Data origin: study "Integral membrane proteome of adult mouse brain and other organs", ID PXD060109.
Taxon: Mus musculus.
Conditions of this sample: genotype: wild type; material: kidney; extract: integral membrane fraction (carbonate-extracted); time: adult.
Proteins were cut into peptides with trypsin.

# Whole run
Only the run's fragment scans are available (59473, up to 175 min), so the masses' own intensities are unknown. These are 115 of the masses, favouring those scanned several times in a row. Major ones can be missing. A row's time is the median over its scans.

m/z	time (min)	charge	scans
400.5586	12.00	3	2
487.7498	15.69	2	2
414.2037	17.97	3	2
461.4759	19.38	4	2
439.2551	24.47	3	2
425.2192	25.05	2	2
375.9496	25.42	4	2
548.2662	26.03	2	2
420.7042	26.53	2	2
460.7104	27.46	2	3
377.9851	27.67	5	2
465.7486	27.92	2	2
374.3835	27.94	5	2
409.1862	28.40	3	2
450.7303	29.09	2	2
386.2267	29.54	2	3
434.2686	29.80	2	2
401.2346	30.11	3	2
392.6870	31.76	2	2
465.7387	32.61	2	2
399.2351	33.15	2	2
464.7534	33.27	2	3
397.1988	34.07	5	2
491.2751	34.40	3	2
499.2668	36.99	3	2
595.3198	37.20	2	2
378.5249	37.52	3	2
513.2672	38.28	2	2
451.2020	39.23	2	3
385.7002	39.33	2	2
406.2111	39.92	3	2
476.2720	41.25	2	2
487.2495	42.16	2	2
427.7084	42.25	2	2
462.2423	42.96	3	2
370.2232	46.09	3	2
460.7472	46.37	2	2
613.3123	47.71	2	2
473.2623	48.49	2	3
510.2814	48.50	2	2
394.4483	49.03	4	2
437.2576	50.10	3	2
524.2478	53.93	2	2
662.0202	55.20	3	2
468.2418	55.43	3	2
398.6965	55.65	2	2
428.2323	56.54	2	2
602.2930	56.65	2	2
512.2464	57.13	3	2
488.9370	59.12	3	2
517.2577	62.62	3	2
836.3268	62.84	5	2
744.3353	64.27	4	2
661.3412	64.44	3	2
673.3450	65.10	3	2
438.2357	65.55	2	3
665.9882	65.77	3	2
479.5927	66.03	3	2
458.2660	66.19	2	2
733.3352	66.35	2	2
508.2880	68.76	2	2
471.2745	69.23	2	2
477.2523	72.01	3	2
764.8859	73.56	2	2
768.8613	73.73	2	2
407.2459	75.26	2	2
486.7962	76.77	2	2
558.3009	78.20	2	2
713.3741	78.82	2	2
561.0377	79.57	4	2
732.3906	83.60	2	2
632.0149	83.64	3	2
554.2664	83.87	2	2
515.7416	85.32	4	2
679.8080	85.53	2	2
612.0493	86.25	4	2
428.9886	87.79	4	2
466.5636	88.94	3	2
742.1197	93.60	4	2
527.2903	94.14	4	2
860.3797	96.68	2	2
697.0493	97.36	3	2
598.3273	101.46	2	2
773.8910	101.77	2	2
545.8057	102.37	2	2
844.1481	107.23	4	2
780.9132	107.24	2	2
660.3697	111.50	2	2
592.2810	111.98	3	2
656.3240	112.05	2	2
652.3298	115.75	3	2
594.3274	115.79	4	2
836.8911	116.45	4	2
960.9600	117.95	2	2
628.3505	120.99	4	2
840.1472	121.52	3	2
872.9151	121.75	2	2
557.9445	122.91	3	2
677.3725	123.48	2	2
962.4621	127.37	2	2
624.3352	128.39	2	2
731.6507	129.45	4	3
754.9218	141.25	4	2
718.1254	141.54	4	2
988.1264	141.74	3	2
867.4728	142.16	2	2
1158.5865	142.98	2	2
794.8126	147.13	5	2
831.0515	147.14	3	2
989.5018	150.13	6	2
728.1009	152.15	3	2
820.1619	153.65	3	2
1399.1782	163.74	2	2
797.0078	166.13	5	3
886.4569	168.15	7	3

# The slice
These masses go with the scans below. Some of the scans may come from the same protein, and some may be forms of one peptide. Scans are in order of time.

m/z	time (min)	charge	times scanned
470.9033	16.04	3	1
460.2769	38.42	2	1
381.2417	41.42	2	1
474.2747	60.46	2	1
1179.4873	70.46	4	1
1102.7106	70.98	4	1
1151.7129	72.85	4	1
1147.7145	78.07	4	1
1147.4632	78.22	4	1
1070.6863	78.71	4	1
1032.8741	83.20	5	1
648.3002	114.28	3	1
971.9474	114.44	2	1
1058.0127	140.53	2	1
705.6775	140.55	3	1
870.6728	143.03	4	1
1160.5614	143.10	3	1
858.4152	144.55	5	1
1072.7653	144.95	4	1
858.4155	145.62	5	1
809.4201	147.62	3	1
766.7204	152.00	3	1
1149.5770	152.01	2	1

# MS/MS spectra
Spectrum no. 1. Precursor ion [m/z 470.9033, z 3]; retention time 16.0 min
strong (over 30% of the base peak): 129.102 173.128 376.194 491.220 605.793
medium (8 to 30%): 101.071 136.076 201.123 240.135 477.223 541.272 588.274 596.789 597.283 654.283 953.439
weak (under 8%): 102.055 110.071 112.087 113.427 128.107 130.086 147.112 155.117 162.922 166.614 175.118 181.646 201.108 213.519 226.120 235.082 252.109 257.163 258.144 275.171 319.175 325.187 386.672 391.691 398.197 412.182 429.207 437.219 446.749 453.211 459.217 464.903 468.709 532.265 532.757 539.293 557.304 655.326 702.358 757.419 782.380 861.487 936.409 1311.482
Match: TVEKGNKYDGSGR
Posterior probability: 99%
Competing matches: n/a
Fragment ions: 102.055 (immonium E), 112.087 (immonium R-NH3), 136.076 (immonium Y), 173.128 (a2+), 175.118 (y1+), 201.123 (b2+), 258.144 (b5++), 319.175 (y3+), 376.194 (y4+), 391.691 (y7++), 429.207 (internal-EKGN), 437.219 (y12+++), 464.903 (precursor-H2O+++), 468.709 (y9-NH3++), 477.223 (y9++), 491.220 (y5+), 532.265 (y10-H2O++), 532.757 (y10-NH3++), 541.272 (y10++), 596.789 (y11-H2O++), 597.283 (y11-NH3++), 605.793 (y11++), 654.283 (y6+), 655.326 (y12++), 757.419 (b7+), 782.380 (y7+), 936.409 (y9-NH3+), 953.439 (y9+)

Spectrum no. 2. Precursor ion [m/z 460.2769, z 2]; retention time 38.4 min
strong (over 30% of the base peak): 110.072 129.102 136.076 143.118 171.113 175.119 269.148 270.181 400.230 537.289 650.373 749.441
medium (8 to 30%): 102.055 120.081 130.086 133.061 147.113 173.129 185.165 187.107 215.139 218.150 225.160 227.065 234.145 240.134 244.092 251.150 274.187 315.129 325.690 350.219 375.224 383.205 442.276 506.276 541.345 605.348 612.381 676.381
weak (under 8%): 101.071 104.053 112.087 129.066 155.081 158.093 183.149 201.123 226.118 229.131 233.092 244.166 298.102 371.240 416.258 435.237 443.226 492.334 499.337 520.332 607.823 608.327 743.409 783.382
Match: GIVLHPQR
Posterior probability: 99%
Competing matches: n/a
Fragment ions: 101.071 (immonium Q), 110.072 (immonium H), 112.087 (immonium R-NH3), 143.118 (a2+), 158.093 (y1-NH3+), 171.113 (b2+), 175.119 (y1+), 226.118 (internal-PQ), 251.150 (internal-LH), 269.148 (y4++), 270.181 (b3+), 325.690 (y5++), 350.219 (internal-VLH), 375.224 (y6++), 383.205 (y3-NH3+), 400.230 (y3+), 537.289 (y4+), 650.373 (y5+), 749.441 (y6+)

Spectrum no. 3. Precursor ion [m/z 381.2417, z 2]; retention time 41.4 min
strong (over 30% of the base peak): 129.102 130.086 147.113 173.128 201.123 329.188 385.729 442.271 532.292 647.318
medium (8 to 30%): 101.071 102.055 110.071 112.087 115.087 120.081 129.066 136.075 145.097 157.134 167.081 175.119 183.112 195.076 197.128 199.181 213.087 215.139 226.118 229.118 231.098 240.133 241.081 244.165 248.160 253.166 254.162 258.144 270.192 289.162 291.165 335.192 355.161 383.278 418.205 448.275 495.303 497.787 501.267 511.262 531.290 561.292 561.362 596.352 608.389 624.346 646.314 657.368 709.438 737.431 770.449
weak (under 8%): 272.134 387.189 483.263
Match: TVIISTK
Posterior probability: 98%
Competing matches: n/a
Fragment ions: 129.102 (y1-H2O+), 130.086 (y1-NH3+), 147.113 (y1+), 173.128 (a2+), 183.112 (b2-H2O+), 201.123 (b2+), 248.160 (y2+), 335.192 (y3+), 448.275 (y4+), 561.362 (y5+)

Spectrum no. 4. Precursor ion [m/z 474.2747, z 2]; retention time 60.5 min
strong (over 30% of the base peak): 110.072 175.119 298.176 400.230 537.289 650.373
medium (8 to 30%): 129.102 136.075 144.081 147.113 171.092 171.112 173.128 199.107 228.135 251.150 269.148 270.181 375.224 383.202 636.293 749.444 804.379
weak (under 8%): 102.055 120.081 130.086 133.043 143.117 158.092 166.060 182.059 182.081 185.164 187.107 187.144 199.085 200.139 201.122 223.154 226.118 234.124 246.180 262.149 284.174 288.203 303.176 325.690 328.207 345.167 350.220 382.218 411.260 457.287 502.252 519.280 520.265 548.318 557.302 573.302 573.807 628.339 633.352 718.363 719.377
Relative to scan 2, the neutral mass is about 28.00 Da heavier. Shared peaks include scan 2's y1+, y3+, y4+, y4++, y5+, y5++, y6+ and y6++. Moved by the same mass: scan 2's b2+ to 199.107, b3+ to 298.176.
Match: [+27.9949]-GIVLHPQR
Posterior probability: 90%
Competing matches: n/a
Fragment ions: 110.072 (immonium H), 158.092 (y1-NH3+), 171.112 (a2+), 175.119 (y1+), 199.107 (b2+), 223.154 (internal-LH-CO), 226.118 (internal-PQ), 251.150 (internal-LH), 269.148 (y4++), 270.181 (a3+), 298.176 (b3+), 303.176 (y2+), 325.690 (y5++), 350.220 (internal-VLH), 375.224 (y6++), 382.218 (y3-H2O+), 383.202 (y3-NH3+), 400.230 (y3+), 411.260 (b4+), 519.280 (y4-H2O+), 520.265 (y4-NH3+), 537.289 (y4+), 548.318 (b5+), 633.352 (y5-NH3+), 650.373 (y5+), 749.444 (y6+)

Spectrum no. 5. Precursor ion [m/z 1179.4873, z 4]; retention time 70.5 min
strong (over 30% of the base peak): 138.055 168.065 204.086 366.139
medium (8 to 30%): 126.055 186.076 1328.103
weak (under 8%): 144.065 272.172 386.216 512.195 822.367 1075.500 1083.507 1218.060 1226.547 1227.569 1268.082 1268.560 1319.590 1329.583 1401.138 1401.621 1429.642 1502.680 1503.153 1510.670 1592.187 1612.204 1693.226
Match: KMLAQHC[+57.0215]VDANNTFC[+57.0215]FENPR with an N-glycan of about 2263 Da, composition not settled
Posterior probability: 90%
Competing matches: n/a
Fragment ions: 138.055 (ox HexNAc fragment), 144.065 (ox HexNAc fragment), 168.065 (ox HexNAc-2H2O), 186.076 (ox HexNAc-H2O), 204.086 (ox HexNAc), 272.172 (y2+), 366.139 (ox HexHexNAc), 386.216 (y3+), 512.195 (ox HexHexNAcFuc), 822.367 (y6+), 1083.507 (b9+), 1226.547 (Y0++), 1328.103 (Y1++), 1401.138 (Y1+Fuc++), 1429.642 (Y2++), 1502.680 (Y2+Fuc++), 1510.670 (Y3++)

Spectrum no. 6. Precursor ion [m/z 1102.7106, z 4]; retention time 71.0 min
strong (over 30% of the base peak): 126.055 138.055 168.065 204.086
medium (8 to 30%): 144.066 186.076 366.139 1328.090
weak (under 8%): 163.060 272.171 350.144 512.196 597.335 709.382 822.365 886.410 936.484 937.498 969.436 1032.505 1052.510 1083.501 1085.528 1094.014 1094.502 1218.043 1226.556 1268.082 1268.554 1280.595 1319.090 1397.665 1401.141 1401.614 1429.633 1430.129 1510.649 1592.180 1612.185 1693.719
Match: KMLAQHC[+57.0215]VDANNTFC[+57.0215]FENPR carrying about 1956 Da of N-glycan of unsettled composition
Posterior probability: 90%
Competing matches: n/a
Fragment ions: 138.055 (ox HexNAc fragment), 144.066 (ox HexNAc fragment), 168.065 (ox HexNAc-2H2O), 186.076 (ox HexNAc-H2O), 204.086 (ox HexNAc), 272.171 (y2+), 366.139 (ox HexHexNAc), 512.196 (ox HexHexNAcFuc), 709.382 (b6+), 822.365 (y6+), 969.436 (y7+), 1083.501 (b9+), 1226.556 (Y0++), 1328.090 (Y1++), 1401.141 (Y1+Fuc++), 1429.633 (Y2++), 1430.129 (Y2++ iso1), 1510.649 (Y3++)

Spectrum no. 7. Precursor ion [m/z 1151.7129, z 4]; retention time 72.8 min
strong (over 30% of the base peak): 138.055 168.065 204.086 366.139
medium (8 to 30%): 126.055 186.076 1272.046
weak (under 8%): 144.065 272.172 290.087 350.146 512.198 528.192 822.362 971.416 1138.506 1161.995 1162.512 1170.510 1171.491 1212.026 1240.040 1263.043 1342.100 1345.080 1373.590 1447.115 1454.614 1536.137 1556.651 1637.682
Match: none found

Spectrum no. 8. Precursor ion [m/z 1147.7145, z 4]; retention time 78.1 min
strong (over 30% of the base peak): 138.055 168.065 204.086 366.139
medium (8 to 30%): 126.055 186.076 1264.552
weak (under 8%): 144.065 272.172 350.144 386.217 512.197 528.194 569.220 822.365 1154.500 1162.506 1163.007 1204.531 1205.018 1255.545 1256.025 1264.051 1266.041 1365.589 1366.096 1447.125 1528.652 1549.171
Match: no reliable match

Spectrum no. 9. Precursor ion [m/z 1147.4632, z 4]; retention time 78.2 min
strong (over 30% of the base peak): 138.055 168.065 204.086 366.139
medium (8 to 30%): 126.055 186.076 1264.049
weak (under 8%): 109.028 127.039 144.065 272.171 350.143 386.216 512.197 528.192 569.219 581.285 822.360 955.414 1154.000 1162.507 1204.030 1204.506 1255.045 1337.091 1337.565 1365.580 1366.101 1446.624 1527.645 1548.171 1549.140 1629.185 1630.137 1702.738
Match: MLAQHC[+57.0215]VDANNTFC[+57.0215]FENPR carrying about 2263 Da of N-glycan of unsettled composition
Posterior probability: 90%
Competing matches: n/a
Fragment ions: 138.055 (ox HexNAc fragment), 144.065 (ox HexNAc fragment), 168.065 (ox HexNAc-2H2O), 186.076 (ox HexNAc-H2O), 204.086 (ox HexNAc), 272.171 (y2+), 366.139 (ox HexHexNAc), 386.216 (y3+), 512.197 (ox HexHexNAcFuc), 528.192 (ox Hex2HexNAc), 581.285 (b5+), 822.360 (y6+), 955.414 (b8+), 1162.507 (Y0++), 1264.049 (Y1++), 1337.091 (Y1+Fuc++), 1337.565 (b12-H2O+), 1365.580 (Y2++), 1446.624 (Y3++), 1527.645 (Y4++)

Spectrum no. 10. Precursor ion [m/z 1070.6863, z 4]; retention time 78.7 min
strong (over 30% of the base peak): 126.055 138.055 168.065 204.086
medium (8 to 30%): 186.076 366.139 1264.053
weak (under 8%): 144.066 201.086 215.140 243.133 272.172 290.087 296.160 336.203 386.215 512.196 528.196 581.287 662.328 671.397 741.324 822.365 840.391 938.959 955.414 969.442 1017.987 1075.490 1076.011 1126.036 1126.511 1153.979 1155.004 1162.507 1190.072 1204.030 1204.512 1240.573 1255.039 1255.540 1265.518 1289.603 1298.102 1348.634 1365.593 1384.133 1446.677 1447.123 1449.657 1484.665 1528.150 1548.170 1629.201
Match: MLAQHC[+57.0215]VDANNTFC[+57.0215]FENPR with an N-glycan of about 1956 Da, composition not settled
Posterior probability: 90%
Competing matches: n/a
Fragment ions: 138.055 (ox HexNAc fragment), 144.066 (ox HexNAc fragment), 168.065 (ox HexNAc-2H2O), 186.076 (ox HexNAc-H2O), 204.086 (ox HexNAc), 272.172 (y2+), 366.139 (ox HexHexNAc), 386.215 (y3+), 512.196 (ox HexHexNAcFuc), 528.196 (ox Hex2HexNAc), 581.287 (b5+), 662.328 (y5+), 741.324 (b6+), 822.365 (y6+), 840.391 (b7+), 955.414 (b8+), 969.442 (y7+), 1162.507 (Y0++), 1264.053 (Y1++), 1365.593 (Y2++), 1484.665 (b13-H2O+)

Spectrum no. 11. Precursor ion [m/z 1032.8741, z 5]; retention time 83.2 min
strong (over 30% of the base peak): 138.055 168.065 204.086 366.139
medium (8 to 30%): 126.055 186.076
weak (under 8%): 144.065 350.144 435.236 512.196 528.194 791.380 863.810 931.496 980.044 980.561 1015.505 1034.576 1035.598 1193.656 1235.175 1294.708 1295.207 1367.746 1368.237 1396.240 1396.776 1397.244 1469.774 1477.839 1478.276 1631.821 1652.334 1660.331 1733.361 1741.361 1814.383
Match: unassigned

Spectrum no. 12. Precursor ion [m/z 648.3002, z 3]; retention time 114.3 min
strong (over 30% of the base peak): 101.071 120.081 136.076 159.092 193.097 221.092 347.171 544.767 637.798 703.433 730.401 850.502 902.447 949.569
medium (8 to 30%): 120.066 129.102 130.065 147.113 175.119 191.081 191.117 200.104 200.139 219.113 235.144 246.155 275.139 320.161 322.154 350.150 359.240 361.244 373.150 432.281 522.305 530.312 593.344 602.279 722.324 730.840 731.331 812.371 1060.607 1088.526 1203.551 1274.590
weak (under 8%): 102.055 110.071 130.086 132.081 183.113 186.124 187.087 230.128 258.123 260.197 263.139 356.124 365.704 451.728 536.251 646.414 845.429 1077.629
Match: GYVYWADWGDHAYIAR
Posterior probability: 99%
Competing matches: n/a
Fragment ions: 110.071 (immonium H), 136.076 (immonium Y), 159.092 (immonium W), 175.119 (y1+), 193.097 (a2+), 221.092 (b2+), 230.128 (internal-WA-CO), 235.144 (internal-YV-CO), 246.155 (y2+), 258.123 (internal-WA), 263.139 (internal-YV), 320.161 (b3+), 322.154 (internal-YW-CO), 350.150 (internal-YW), 359.240 (y3+), 365.704 (y6++), 373.150 (internal-WAD), 451.728 (y8++), 522.305 (y4+), 536.251 (y9-NH3++), 544.767 (y9++), 593.344 (y5+), 602.279 (y10++), 637.798 (y11++), 722.324 (b6-H2O+), 730.401 (y6+), 730.840 (y12++), 812.371 (y13++), 845.429 (y7+), 902.447 (y8+), 1088.526 (y9+), 1203.551 (y10+), 1274.590 (y11+)
Probably co-isolated: FAQVFGTLATLK (2+, m/z 648.37): 147.113 (y1+), 219.113 (b2+), 260.197 (y2+), 347.171 (b3+), 361.244 (y3+), 432.281 (y4+), 646.414 (y6+), 703.433 (y7+), 850.502 (y8+), 949.569 (y9+), 1077.629 (y10+)

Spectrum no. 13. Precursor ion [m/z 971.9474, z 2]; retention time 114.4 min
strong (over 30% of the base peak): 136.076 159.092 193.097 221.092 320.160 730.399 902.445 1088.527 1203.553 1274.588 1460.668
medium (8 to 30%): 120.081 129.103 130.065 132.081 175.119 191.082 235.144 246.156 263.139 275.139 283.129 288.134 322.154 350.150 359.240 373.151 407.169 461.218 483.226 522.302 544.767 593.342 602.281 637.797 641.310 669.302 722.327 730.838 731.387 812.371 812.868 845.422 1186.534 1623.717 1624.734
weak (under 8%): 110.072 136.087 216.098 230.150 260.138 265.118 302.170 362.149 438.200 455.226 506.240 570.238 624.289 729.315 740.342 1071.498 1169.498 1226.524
The same neutral mass as scan 12, in a different charge state and at about the same time. Shared peaks include scan 12's y9+, y9++, y10+, y10++, y11+, y11++, y12++ and y13++.
Match: GYVYWADWGDHAYIAR
Posterior probability: 99%
Competing matches: n/a
Fragment ions: 110.072 (immonium H), 136.076 (immonium Y), 159.092 (immonium W), 175.119 (y1+), 193.097 (a2+), 221.092 (b2+), 235.144 (internal-YV-CO), 246.156 (y2+), 263.139 (internal-YV), 320.160 (b3+), 322.154 (internal-YW-CO), 350.150 (internal-YW), 359.240 (y3+), 373.151 (internal-WAD), 455.226 (a4+), 483.226 (b4+), 522.302 (y4+), 544.767 (y9++), 593.342 (y5+), 602.281 (y10++), 637.797 (y11++), 641.310 (a5+), 669.302 (b5+), 722.327 (b6-H2O+), 730.399 (y6+), 730.838 (y12++), 740.342 (b6+), 812.371 (y13++), 812.868 (y13++ iso1), 845.422 (y7+), 902.445 (y8+), 1071.498 (y9-NH3+), 1088.527 (y9+), 1186.534 (y10-NH3+), 1203.553 (y10+), 1274.588 (y11+), 1460.668 (y12+)

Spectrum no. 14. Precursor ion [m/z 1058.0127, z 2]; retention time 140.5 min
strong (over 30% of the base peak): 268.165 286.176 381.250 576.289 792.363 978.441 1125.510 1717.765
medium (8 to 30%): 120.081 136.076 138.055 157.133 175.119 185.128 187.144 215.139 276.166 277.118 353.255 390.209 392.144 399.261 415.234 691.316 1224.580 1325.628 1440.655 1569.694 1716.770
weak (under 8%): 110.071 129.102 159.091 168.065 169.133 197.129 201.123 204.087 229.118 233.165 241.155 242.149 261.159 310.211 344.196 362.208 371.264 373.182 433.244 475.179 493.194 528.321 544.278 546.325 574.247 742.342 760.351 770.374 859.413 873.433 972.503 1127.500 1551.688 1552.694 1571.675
Match: ALTIFEDTVFWTDWNTR
Posterior probability: 99%
Competing matches: n/a
Fragment ions: 120.081 (immonium F), 157.133 (a2+), 159.091 (immonium W), 175.119 (y1+), 185.128 (b2+), 187.144 (internal-LT-CO), 197.129 (internal-LT-H2O), 201.123 (internal-TV), 215.139 (internal-LT), 233.165 (internal-IF-CO), 261.159 (internal-IF), 268.165 (b3-H2O+), 276.166 (y2+), 277.118 (internal-FE), 286.176 (b3+), 344.196 (internal-TIF-H2O), 362.208 (internal-TIF), 371.264 (a4+), 373.182 (y3-NH3+), 381.250 (b4-H2O+), 390.209 (y3+), 392.144 (internal-FED), 399.261 (b4+), 493.194 (internal-FEDT), 528.321 (b5-H2O+), 546.325 (b5+), 576.289 (y4+), 691.316 (y5+), 792.363 (y6+), 873.433 (b8-H2O+), 972.503 (b9-H2O+), 978.441 (y7+), 1125.510 (y8+), 1224.580 (y9+), 1325.628 (y10+), 1440.655 (y11+), 1551.688 (y12-H2O+), 1552.694 (y12-H2O+ iso1), 1569.694 (y12+), 1716.770 (y13+), 1717.765 (y13+ iso1)

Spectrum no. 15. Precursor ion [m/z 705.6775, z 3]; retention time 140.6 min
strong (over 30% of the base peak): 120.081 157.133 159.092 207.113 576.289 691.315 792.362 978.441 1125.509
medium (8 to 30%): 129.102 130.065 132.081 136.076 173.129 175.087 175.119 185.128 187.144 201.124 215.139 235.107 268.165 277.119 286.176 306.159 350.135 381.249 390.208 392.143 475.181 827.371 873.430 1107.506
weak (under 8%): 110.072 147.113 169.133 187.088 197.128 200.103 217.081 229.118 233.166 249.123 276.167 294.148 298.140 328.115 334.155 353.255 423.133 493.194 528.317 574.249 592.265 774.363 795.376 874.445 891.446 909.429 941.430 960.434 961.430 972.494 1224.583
The same neutral mass as scan 14, in a different charge state and at about the same time. Recurring here: that scan's y2+, y3+, y4+, y5+, y6+, y7+, y8+ and y9+.
Match: ALTIFEDTVFWTDWNTR
Posterior probability: 99%
Competing matches: n/a
Fragment ions: 120.081 (immonium F), 157.133 (a2+), 159.092 (immonium W), 173.129 (internal-TV-CO), 175.119 (y1+), 185.128 (b2+), 187.144 (internal-LT-CO), 197.128 (internal-LT-H2O), 201.124 (internal-TV), 215.139 (internal-LT), 217.081 (internal-DT), 249.123 (internal-FE-CO), 268.165 (b3-H2O+), 276.167 (y2+), 277.119 (internal-FE), 286.176 (b3+), 306.159 (internal-FW-CO), 334.155 (internal-FW), 381.249 (b4-H2O+), 390.208 (y3+), 392.143 (internal-FED), 493.194 (internal-FEDT), 528.317 (b5-H2O+), 576.289 (y4+), 691.315 (y5+), 792.362 (y6+), 873.430 (b8-H2O+), 891.446 (b8+), 960.434 (y7-H2O+), 961.430 (y7-H2O+ iso1), 972.494 (b9-H2O+), 978.441 (y7+), 1107.506 (y8-H2O+), 1125.509 (y8+), 1224.583 (y9+)

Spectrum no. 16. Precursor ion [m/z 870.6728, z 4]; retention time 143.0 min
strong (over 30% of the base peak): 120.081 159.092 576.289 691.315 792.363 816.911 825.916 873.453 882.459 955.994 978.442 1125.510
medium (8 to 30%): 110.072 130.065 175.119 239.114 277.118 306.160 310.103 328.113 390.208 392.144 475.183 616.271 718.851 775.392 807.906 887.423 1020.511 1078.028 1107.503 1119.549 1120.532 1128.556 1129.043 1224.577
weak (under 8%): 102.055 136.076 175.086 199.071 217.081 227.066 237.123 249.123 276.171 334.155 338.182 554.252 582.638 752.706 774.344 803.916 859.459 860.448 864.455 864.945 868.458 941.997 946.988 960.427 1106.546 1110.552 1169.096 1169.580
Compared with scan 14, the neutral mass is about 1364.65 Da heavier. Shared peaks include scan 14's y1+, y3+, y4+, y5+, y6+, y7+, y8+ and y9+.
Match: HTVYDGTLPHPFALTIFEDTVFWTDWNTR
Posterior probability: 99%
Competing matches: n/a
Fragment ions: 102.055 (immonium E), 110.072 (immonium H), 120.081 (immonium F), 136.076 (immonium Y), 159.092 (immonium W), 175.119 (y1+), 199.071 (internal-DT-H2O), 217.081 (internal-DT), 239.114 (b2+), 249.123 (internal-FE-CO), 277.118 (internal-FE), 306.160 (internal-FW-CO), 334.155 (internal-FW), 338.182 (b3+), 390.208 (y3+), 392.144 (internal-FED), 554.252 (y8-H2O++), 576.289 (y4+), 616.271 (b5+), 691.315 (y5+), 718.851 (b13++), 752.706 (b20+++), 774.344 (b7+), 775.392 (b14++), 792.363 (y6+), 816.911 (b15-H2O++), 825.916 (b15++), 873.453 (b16-H2O++), 882.459 (b16++), 887.423 (b8+), 946.988 (b17-H2O++), 955.994 (b17++), 960.427 (y7-H2O+), 978.442 (y7+), 1020.511 (b18++), 1078.028 (b19++), 1107.503 (y8-H2O+), 1119.549 (b20-H2O++), 1125.510 (y8+), 1128.556 (b20++), 1224.577 (y9+)

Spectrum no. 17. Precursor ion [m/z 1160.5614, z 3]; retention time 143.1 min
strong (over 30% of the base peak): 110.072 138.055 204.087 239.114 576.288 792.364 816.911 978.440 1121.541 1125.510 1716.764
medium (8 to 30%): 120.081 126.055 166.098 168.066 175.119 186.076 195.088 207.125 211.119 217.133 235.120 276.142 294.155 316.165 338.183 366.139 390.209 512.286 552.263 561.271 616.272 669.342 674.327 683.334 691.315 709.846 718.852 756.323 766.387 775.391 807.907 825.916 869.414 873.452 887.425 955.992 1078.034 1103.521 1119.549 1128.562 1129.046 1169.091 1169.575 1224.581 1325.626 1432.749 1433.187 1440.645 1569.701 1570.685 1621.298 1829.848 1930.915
Same neutral mass as scan 16, at another charge and at about the same time. Recurring here: scan 16's y1+, y3+, y4+, y5+, y6+, y7+, y8+ and y9+.
Match: HTVYDGTLPHPFALTIFEDTVFWTDWNTR
Posterior probability: 99%
Competing matches: n/a
Fragment ions: 110.072 (immonium H), 120.081 (immonium F), 175.119 (y1+), 207.125 (internal-PH-CO), 211.119 (a2+), 235.120 (internal-PH), 239.114 (b2+), 316.165 (internal-PFA), 338.183 (b3+), 390.209 (y3+), 552.263 (b10-H2O++), 561.271 (b10++), 576.288 (y4+), 616.272 (b5+), 674.327 (b12-H2O++), 683.334 (b12++), 691.315 (y5+), 709.846 (b13-H2O++), 718.852 (b13++), 756.323 (b7-H2O+), 766.387 (b14-H2O++), 775.391 (b14++), 792.364 (y6+), 816.911 (b15-H2O++), 825.916 (b15++), 869.414 (b8-H2O+), 873.452 (b16-H2O++), 887.425 (b8+), 955.992 (b17++), 978.440 (y7+), 1078.034 (b19++), 1103.521 (b10-H2O+), 1119.549 (b20-H2O++), 1121.541 (b10+), 1125.510 (y8+), 1128.562 (b20++), 1169.091 (b21-H2O++), 1224.581 (y9+), 1325.626 (y10+), 1440.645 (y11+), 1569.701 (y12+), 1621.298 (y27++), 1716.764 (y13+), 1829.848 (y14+), 1930.915 (y15+)

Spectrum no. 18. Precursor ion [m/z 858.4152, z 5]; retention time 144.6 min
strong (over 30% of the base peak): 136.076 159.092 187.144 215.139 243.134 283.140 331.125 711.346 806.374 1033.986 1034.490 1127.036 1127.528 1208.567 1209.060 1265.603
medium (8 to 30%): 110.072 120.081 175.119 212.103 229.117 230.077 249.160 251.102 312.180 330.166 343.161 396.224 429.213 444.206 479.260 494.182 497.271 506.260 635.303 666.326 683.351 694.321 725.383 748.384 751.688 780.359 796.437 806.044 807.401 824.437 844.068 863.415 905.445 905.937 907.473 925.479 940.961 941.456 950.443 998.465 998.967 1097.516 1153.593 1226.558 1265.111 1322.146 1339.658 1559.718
Match: IEWPNAITIDYTNDLLYWADAHLGYIEFSDLEGHHR
Posterior probability: 99%
Competing matches: n/a
Fragment ions: 110.072 (immonium H), 120.081 (immonium F), 136.076 (immonium Y), 159.092 (immonium W), 175.119 (y1+), 212.103 (internal-PN), 215.139 (a2+), 229.117 (internal-ID), 230.077 (internal-ND), 243.134 (b2+), 283.140 (internal-PNA), 312.180 (y2+), 330.166 (internal-TID), 331.125 (internal-TND), 343.161 (internal-NDL), 396.224 (internal-PNAI), 429.213 (b3+), 497.271 (internal-PNAIT), 506.260 (y4+), 635.303 (y5+), 683.351 (a6+), 694.321 (b6-NH3+), 711.346 (b6+), 748.384 (y6+), 751.688 (y19+++), 780.359 (y13++), 796.437 (a7+), 806.044 (y20+++), 806.374 (y20+++ iso1), 807.401 (b7-NH3+), 824.437 (b7+), 863.415 (y7+), 905.445 (y15++), 907.473 (b8-H2O+), 925.479 (b8+), 940.961 (y16++), 941.456 (y16++ iso1), 950.443 (y8+), 998.465 (y17++), 998.967 (y17++ iso1), 1033.986 (y18++), 1034.490 (y18++ iso1), 1097.516 (y9+), 1127.036 (y19++), 1127.528 (y19++ iso1), 1153.593 (b10+), 1208.567 (y20++), 1209.060 (y20++ iso1), 1226.558 (y10+), 1265.111 (y21++), 1265.603 (y21++ iso1), 1339.658 (y11+), 1559.718 (y13+)

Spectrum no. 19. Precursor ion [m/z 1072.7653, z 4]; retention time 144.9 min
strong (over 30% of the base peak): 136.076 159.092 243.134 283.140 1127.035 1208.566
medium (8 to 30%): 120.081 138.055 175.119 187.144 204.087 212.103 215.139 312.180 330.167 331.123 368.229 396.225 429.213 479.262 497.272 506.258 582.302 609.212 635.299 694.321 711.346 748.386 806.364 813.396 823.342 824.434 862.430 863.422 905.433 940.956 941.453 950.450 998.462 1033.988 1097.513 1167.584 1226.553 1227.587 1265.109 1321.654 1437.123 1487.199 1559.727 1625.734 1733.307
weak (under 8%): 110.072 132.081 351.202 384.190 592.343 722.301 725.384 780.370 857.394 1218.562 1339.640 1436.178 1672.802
Same neutral mass as scan 18, at another charge and at about the same time. Recurring here: that scan's y13++, y15++, y16++, y17++, y18++, y19++, y20++ and y21++.
Match: IEWPNAITIDYTNDLLYWADAHLGYIEFSDLEGHHR
Posterior probability: 99%
Competing matches: n/a
Fragment ions: 110.072 (immonium H), 120.081 (immonium F), 136.076 (immonium Y), 159.092 (immonium W), 175.119 (y1+), 212.103 (internal-PN), 215.139 (a2+), 243.134 (b2+), 283.140 (internal-PNA), 312.180 (y2+), 330.167 (internal-TID), 331.123 (internal-TND), 396.225 (internal-PNAI), 429.213 (b3+), 497.272 (internal-PNAIT), 506.258 (y4+), 635.299 (y5+), 694.321 (b6-NH3+), 711.346 (b6+), 748.386 (y6+), 780.370 (y13++), 824.434 (b7+), 863.422 (y7+), 905.433 (y15++), 940.956 (y16++), 941.453 (y16++ iso1), 950.450 (y8+), 998.462 (y17++), 1033.988 (y18++), 1097.513 (y9+), 1127.035 (y19++), 1208.566 (y20++), 1226.553 (y10+), 1265.109 (y21++), 1321.654 (y22++), 1339.640 (y11+), 1436.178 (y24++), 1559.727 (y13+), 1625.734 (y27++), 1672.802 (y14+)

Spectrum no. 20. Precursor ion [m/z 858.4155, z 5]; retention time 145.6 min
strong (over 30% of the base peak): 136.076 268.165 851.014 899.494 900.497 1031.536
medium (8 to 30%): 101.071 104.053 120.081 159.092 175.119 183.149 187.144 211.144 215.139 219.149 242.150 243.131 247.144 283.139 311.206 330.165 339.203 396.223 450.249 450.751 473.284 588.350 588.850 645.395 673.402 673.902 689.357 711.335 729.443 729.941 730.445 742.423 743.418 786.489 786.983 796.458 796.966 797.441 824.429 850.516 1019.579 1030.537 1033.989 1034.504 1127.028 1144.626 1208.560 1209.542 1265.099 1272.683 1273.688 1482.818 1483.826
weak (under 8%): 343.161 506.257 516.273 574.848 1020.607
The same precursor as scan 18. Shared peaks include scan 18's b6+, b7+, y1+, y4+, y18++, y19++, y20++ and y21++.
Match: IEWPNAITIDYTNDLLYWADAHLGYIEFSDLEGHHR
Posterior probability: 90%
Competing matches: n/a
Fragment ions: 120.081 (immonium F), 136.076 (immonium Y), 159.092 (immonium W), 175.119 (y1+), 215.139 (a2+), 243.131 (b2+), 283.139 (internal-PNA), 330.165 (internal-TID), 343.161 (internal-NDL), 396.223 (internal-PNAI), 506.257 (y4+), 711.335 (b6+), 824.429 (b7+), 1033.989 (y18++), 1127.028 (y19++), 1208.560 (y20++), 1209.542 (y10-NH3+), 1265.099 (y21++)
Probably co-isolated: VFPPNLEKPTLAIIGLIQPLGAIMPISELQGR (4+, m/z 857.25): 247.144 (b2+), 473.284 (y4+), 689.357 (y6+), 899.494 (y8+), 1030.537 (y9+)

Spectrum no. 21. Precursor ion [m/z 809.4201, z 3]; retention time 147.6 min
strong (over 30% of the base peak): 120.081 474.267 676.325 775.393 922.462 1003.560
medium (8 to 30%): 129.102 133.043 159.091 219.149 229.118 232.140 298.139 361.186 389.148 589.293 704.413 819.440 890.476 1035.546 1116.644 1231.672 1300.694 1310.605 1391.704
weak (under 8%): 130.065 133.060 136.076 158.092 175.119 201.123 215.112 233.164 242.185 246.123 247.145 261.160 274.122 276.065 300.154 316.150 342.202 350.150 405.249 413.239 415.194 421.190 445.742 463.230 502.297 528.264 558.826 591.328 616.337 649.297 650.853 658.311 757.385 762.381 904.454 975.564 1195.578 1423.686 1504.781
Match: KLYWLDAILDC[+57.0215]LFVSDLEGR
Posterior probability: 99%
Competing matches: n/a
Fragment ions: 120.081 (immonium F), 133.043 (immonium C(cam)), 136.076 (immonium Y), 158.092 (y1-NH3+), 159.091 (immonium W), 175.119 (y1+), 201.123 (internal-LD-CO), 215.112 (y2-NH3+), 219.149 (internal-FV-CO), 229.118 (internal-LD), 232.140 (y2+), 233.164 (internal-LF-CO), 242.185 (b2+), 247.145 (internal-FV), 261.160 (internal-LF), 274.122 (internal-C[+57.0215]L), 276.065 (internal-DC[+57.0215]), 298.139 (internal-SDL-H2O), 300.154 (internal-LDA), 316.150 (internal-SDL), 342.202 (internal-ILD), 350.150 (internal-YW), 361.186 (y3+), 389.148 (internal-LDC[+57.0215]), 405.249 (b3+), 413.239 (internal-LDAI), 421.190 (internal-C[+57.0215]LF), 445.742 (b7++), 463.230 (internal-LYW), 474.267 (y4+), 558.826 (b9++), 589.293 (y5+), 591.328 (b4+), 616.337 (b10++), 658.311 (y6-H2O+), 676.325 (y6+), 704.413 (b5+), 757.385 (y7-H2O+), 775.393 (y7+), 819.440 (b6+), 890.476 (b7+), 904.454 (y8-H2O+), 922.462 (y8+), 975.564 (a8+), 1003.560 (b8+), 1035.546 (y9+), 1116.644 (b9+), 1195.578 (y10+), 1231.672 (b10+), 1310.605 (y11+), 1391.704 (b11+), 1423.686 (y12+), 1504.781 (b12+)

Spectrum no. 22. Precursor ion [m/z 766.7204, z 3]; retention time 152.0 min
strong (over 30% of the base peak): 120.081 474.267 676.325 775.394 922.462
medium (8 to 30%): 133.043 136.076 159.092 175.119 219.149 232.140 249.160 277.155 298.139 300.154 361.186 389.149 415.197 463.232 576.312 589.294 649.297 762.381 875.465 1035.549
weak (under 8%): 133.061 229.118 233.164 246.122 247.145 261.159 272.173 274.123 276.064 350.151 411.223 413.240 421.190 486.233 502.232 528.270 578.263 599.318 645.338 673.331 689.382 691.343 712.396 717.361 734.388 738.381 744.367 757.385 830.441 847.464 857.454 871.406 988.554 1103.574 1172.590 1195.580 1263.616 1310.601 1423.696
Against scan 21, this peptide measures about 128.10 Da lighter. Recurring here: scan 21's y5+, y6+, y7+, y8+, y9+, y10+, y11+ and y12+. Shifted by that mass: scan 21's b3+ to 277.155 (b2+ here), b4+ to 463.232 (b3+ here), b5+ to 576.312 (b4+ here), b6+ to 691.343 (b5+ here), b7+ to 762.381 (b6+ here).
Match: LYWLDAILDC[+57.0215]LFVSDLEGR
Posterior probability: 99%
Competing matches: n/a
Fragment ions: 120.081 (immonium F), 133.043 (immonium C(cam)), 136.076 (immonium Y), 159.092 (immonium W), 175.119 (y1+), 219.149 (internal-FV-CO), 229.118 (internal-LD), 232.140 (y2+), 233.164 (internal-LF-CO), 247.145 (internal-FV), 249.160 (a2+), 261.159 (internal-LF), 274.123 (internal-C[+57.0215]L), 276.064 (internal-DC[+57.0215]), 277.155 (b2+), 300.154 (internal-LDA), 350.151 (internal-YW), 361.186 (y3+), 389.149 (internal-LDC[+57.0215]), 413.240 (internal-LDAI), 415.197 (internal-WLD), 421.190 (internal-C[+57.0215]LF), 463.232 (b3+), 474.267 (y4+), 486.233 (internal-WLDA), 502.232 (internal-ILDC[+57.0215]), 576.312 (b4+), 578.263 (internal-YWLD), 589.294 (y5+), 673.331 (b5-H2O+), 676.325 (y6+), 691.343 (b5+), 734.388 (a6+), 744.367 (b6-H2O+), 757.385 (y7-H2O+), 762.381 (b6+), 775.394 (y7+), 847.464 (a7+), 857.454 (b7-H2O+), 875.465 (b7+), 922.462 (y8+), 988.554 (b8+), 1035.549 (y9+), 1103.574 (b9+), 1195.580 (y10+), 1263.616 (b10+), 1310.601 (y11+), 1423.696 (y12+)

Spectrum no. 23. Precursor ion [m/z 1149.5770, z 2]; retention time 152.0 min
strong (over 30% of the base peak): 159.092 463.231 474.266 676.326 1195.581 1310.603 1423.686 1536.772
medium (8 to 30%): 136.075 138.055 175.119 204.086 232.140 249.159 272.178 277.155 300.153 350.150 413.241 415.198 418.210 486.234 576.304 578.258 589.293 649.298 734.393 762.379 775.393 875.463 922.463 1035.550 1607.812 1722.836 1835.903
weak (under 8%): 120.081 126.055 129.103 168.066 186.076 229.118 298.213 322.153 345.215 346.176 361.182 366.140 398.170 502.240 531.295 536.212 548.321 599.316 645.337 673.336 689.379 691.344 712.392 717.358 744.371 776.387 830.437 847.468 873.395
Same neutral mass as scan 22, at another charge and at about the same time. The peaks in common include scan 22's y5+, y6+, y7+, y8+, y9+, y10+, y11+ and y12+.
Match: LYWLDAILDC[+57.0215]LFVSDLEGR
Posterior probability: 99%
Competing matches: n/a
Fragment ions: 120.081 (immonium F), 136.075 (immonium Y), 159.092 (immonium W), 175.119 (y1+), 229.118 (internal-LD), 232.140 (y2+), 249.159 (a2+), 277.155 (b2+), 298.213 (internal-AIL), 300.153 (internal-LDA), 322.153 (internal-YW-CO), 350.150 (internal-YW), 361.182 (y3+), 413.241 (internal-LDAI), 415.198 (internal-WLD), 463.231 (b3+), 474.266 (y4+), 486.234 (internal-WLDA), 578.258 (internal-YWLD), 589.293 (y5+), 673.336 (b5-H2O+), 676.326 (y6+), 691.344 (b5+), 744.371 (b6-H2O+), 762.379 (b6+), 775.393 (y7+), 847.468 (a7+), 875.463 (b7+), 922.463 (y8+), 1035.550 (y9+), 1195.581 (y10+), 1310.603 (y11+), 1423.686 (y12+), 1536.772 (y13+), 1607.812 (y14+), 1722.836 (y15+), 1835.903 (y16+)

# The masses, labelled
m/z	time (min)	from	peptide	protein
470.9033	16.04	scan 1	TVEKGNKYDGSGR	Lrp2
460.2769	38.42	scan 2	GIVLHPQR	Lrp2
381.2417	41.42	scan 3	TVIISTK	Lrp2 (or a close relative)
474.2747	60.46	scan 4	[+27.9949]-GIVLHPQR	Lrp2
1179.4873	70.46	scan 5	KMLAQHC[+57.0215]VDANNTFC[+57.0215]FENPR, glycosylated (about 2263 Da of glycan, composition uncertain)	Lrp2
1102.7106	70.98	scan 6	KMLAQHC[+57.0215]VDANNTFC[+57.0215]FENPR carrying about 1956 Da of N-glycan of unsettled composition	Lrp2
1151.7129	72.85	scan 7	unknown	-
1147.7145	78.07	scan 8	unknown	-
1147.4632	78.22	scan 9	MLAQHC[+57.0215]VDANNTFC[+57.0215]FENPR, glycosylated (about 2263 Da of glycan, composition uncertain)	Lrp2
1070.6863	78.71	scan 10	MLAQHC[+57.0215]VDANNTFC[+57.0215]FENPR carrying about 1956 Da of N-glycan of unsettled composition	Lrp2
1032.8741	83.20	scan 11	unknown	-
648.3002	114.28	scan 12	GYVYWADWGDHAYIAR	Lrp2
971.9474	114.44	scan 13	GYVYWADWGDHAYIAR	Lrp2
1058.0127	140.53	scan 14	ALTIFEDTVFWTDWNTR	Lrp2
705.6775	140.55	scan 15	ALTIFEDTVFWTDWNTR	Lrp2
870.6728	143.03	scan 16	HTVYDGTLPHPFALTIFEDTVFWTDWNTR	Lrp2
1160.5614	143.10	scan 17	HTVYDGTLPHPFALTIFEDTVFWTDWNTR	Lrp2
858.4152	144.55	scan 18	IEWPNAITIDYTNDLLYWADAHLGYIEFSDLEGHHR	Lrp2
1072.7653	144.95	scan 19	IEWPNAITIDYTNDLLYWADAHLGYIEFSDLEGHHR	Lrp2
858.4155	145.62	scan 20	IEWPNAITIDYTNDLLYWADAHLGYIEFSDLEGHHR	Lrp2
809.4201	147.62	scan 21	KLYWLDAILDC[+57.0215]LFVSDLEGR	Lrp2
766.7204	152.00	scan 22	LYWLDAILDC[+57.0215]LFVSDLEGR	Lrp2
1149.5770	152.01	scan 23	LYWLDAILDC[+57.0215]LFVSDLEGR	Lrp2

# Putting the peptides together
- Scans 1, 2, 3, 4, 5, 6, 9, 10, 12, 13, 14, 15, 16, 17, 18, 19, 20, 21, 22 and 23: 11 peptides of Low-density lipoprotein receptor-related protein 2 (Lrp2, A2ARV4). These scans cover residues 3285-3304, 3307-3350 and 3359-3443 of its 4660 residues. 1 of the peptides could also come from a close relative.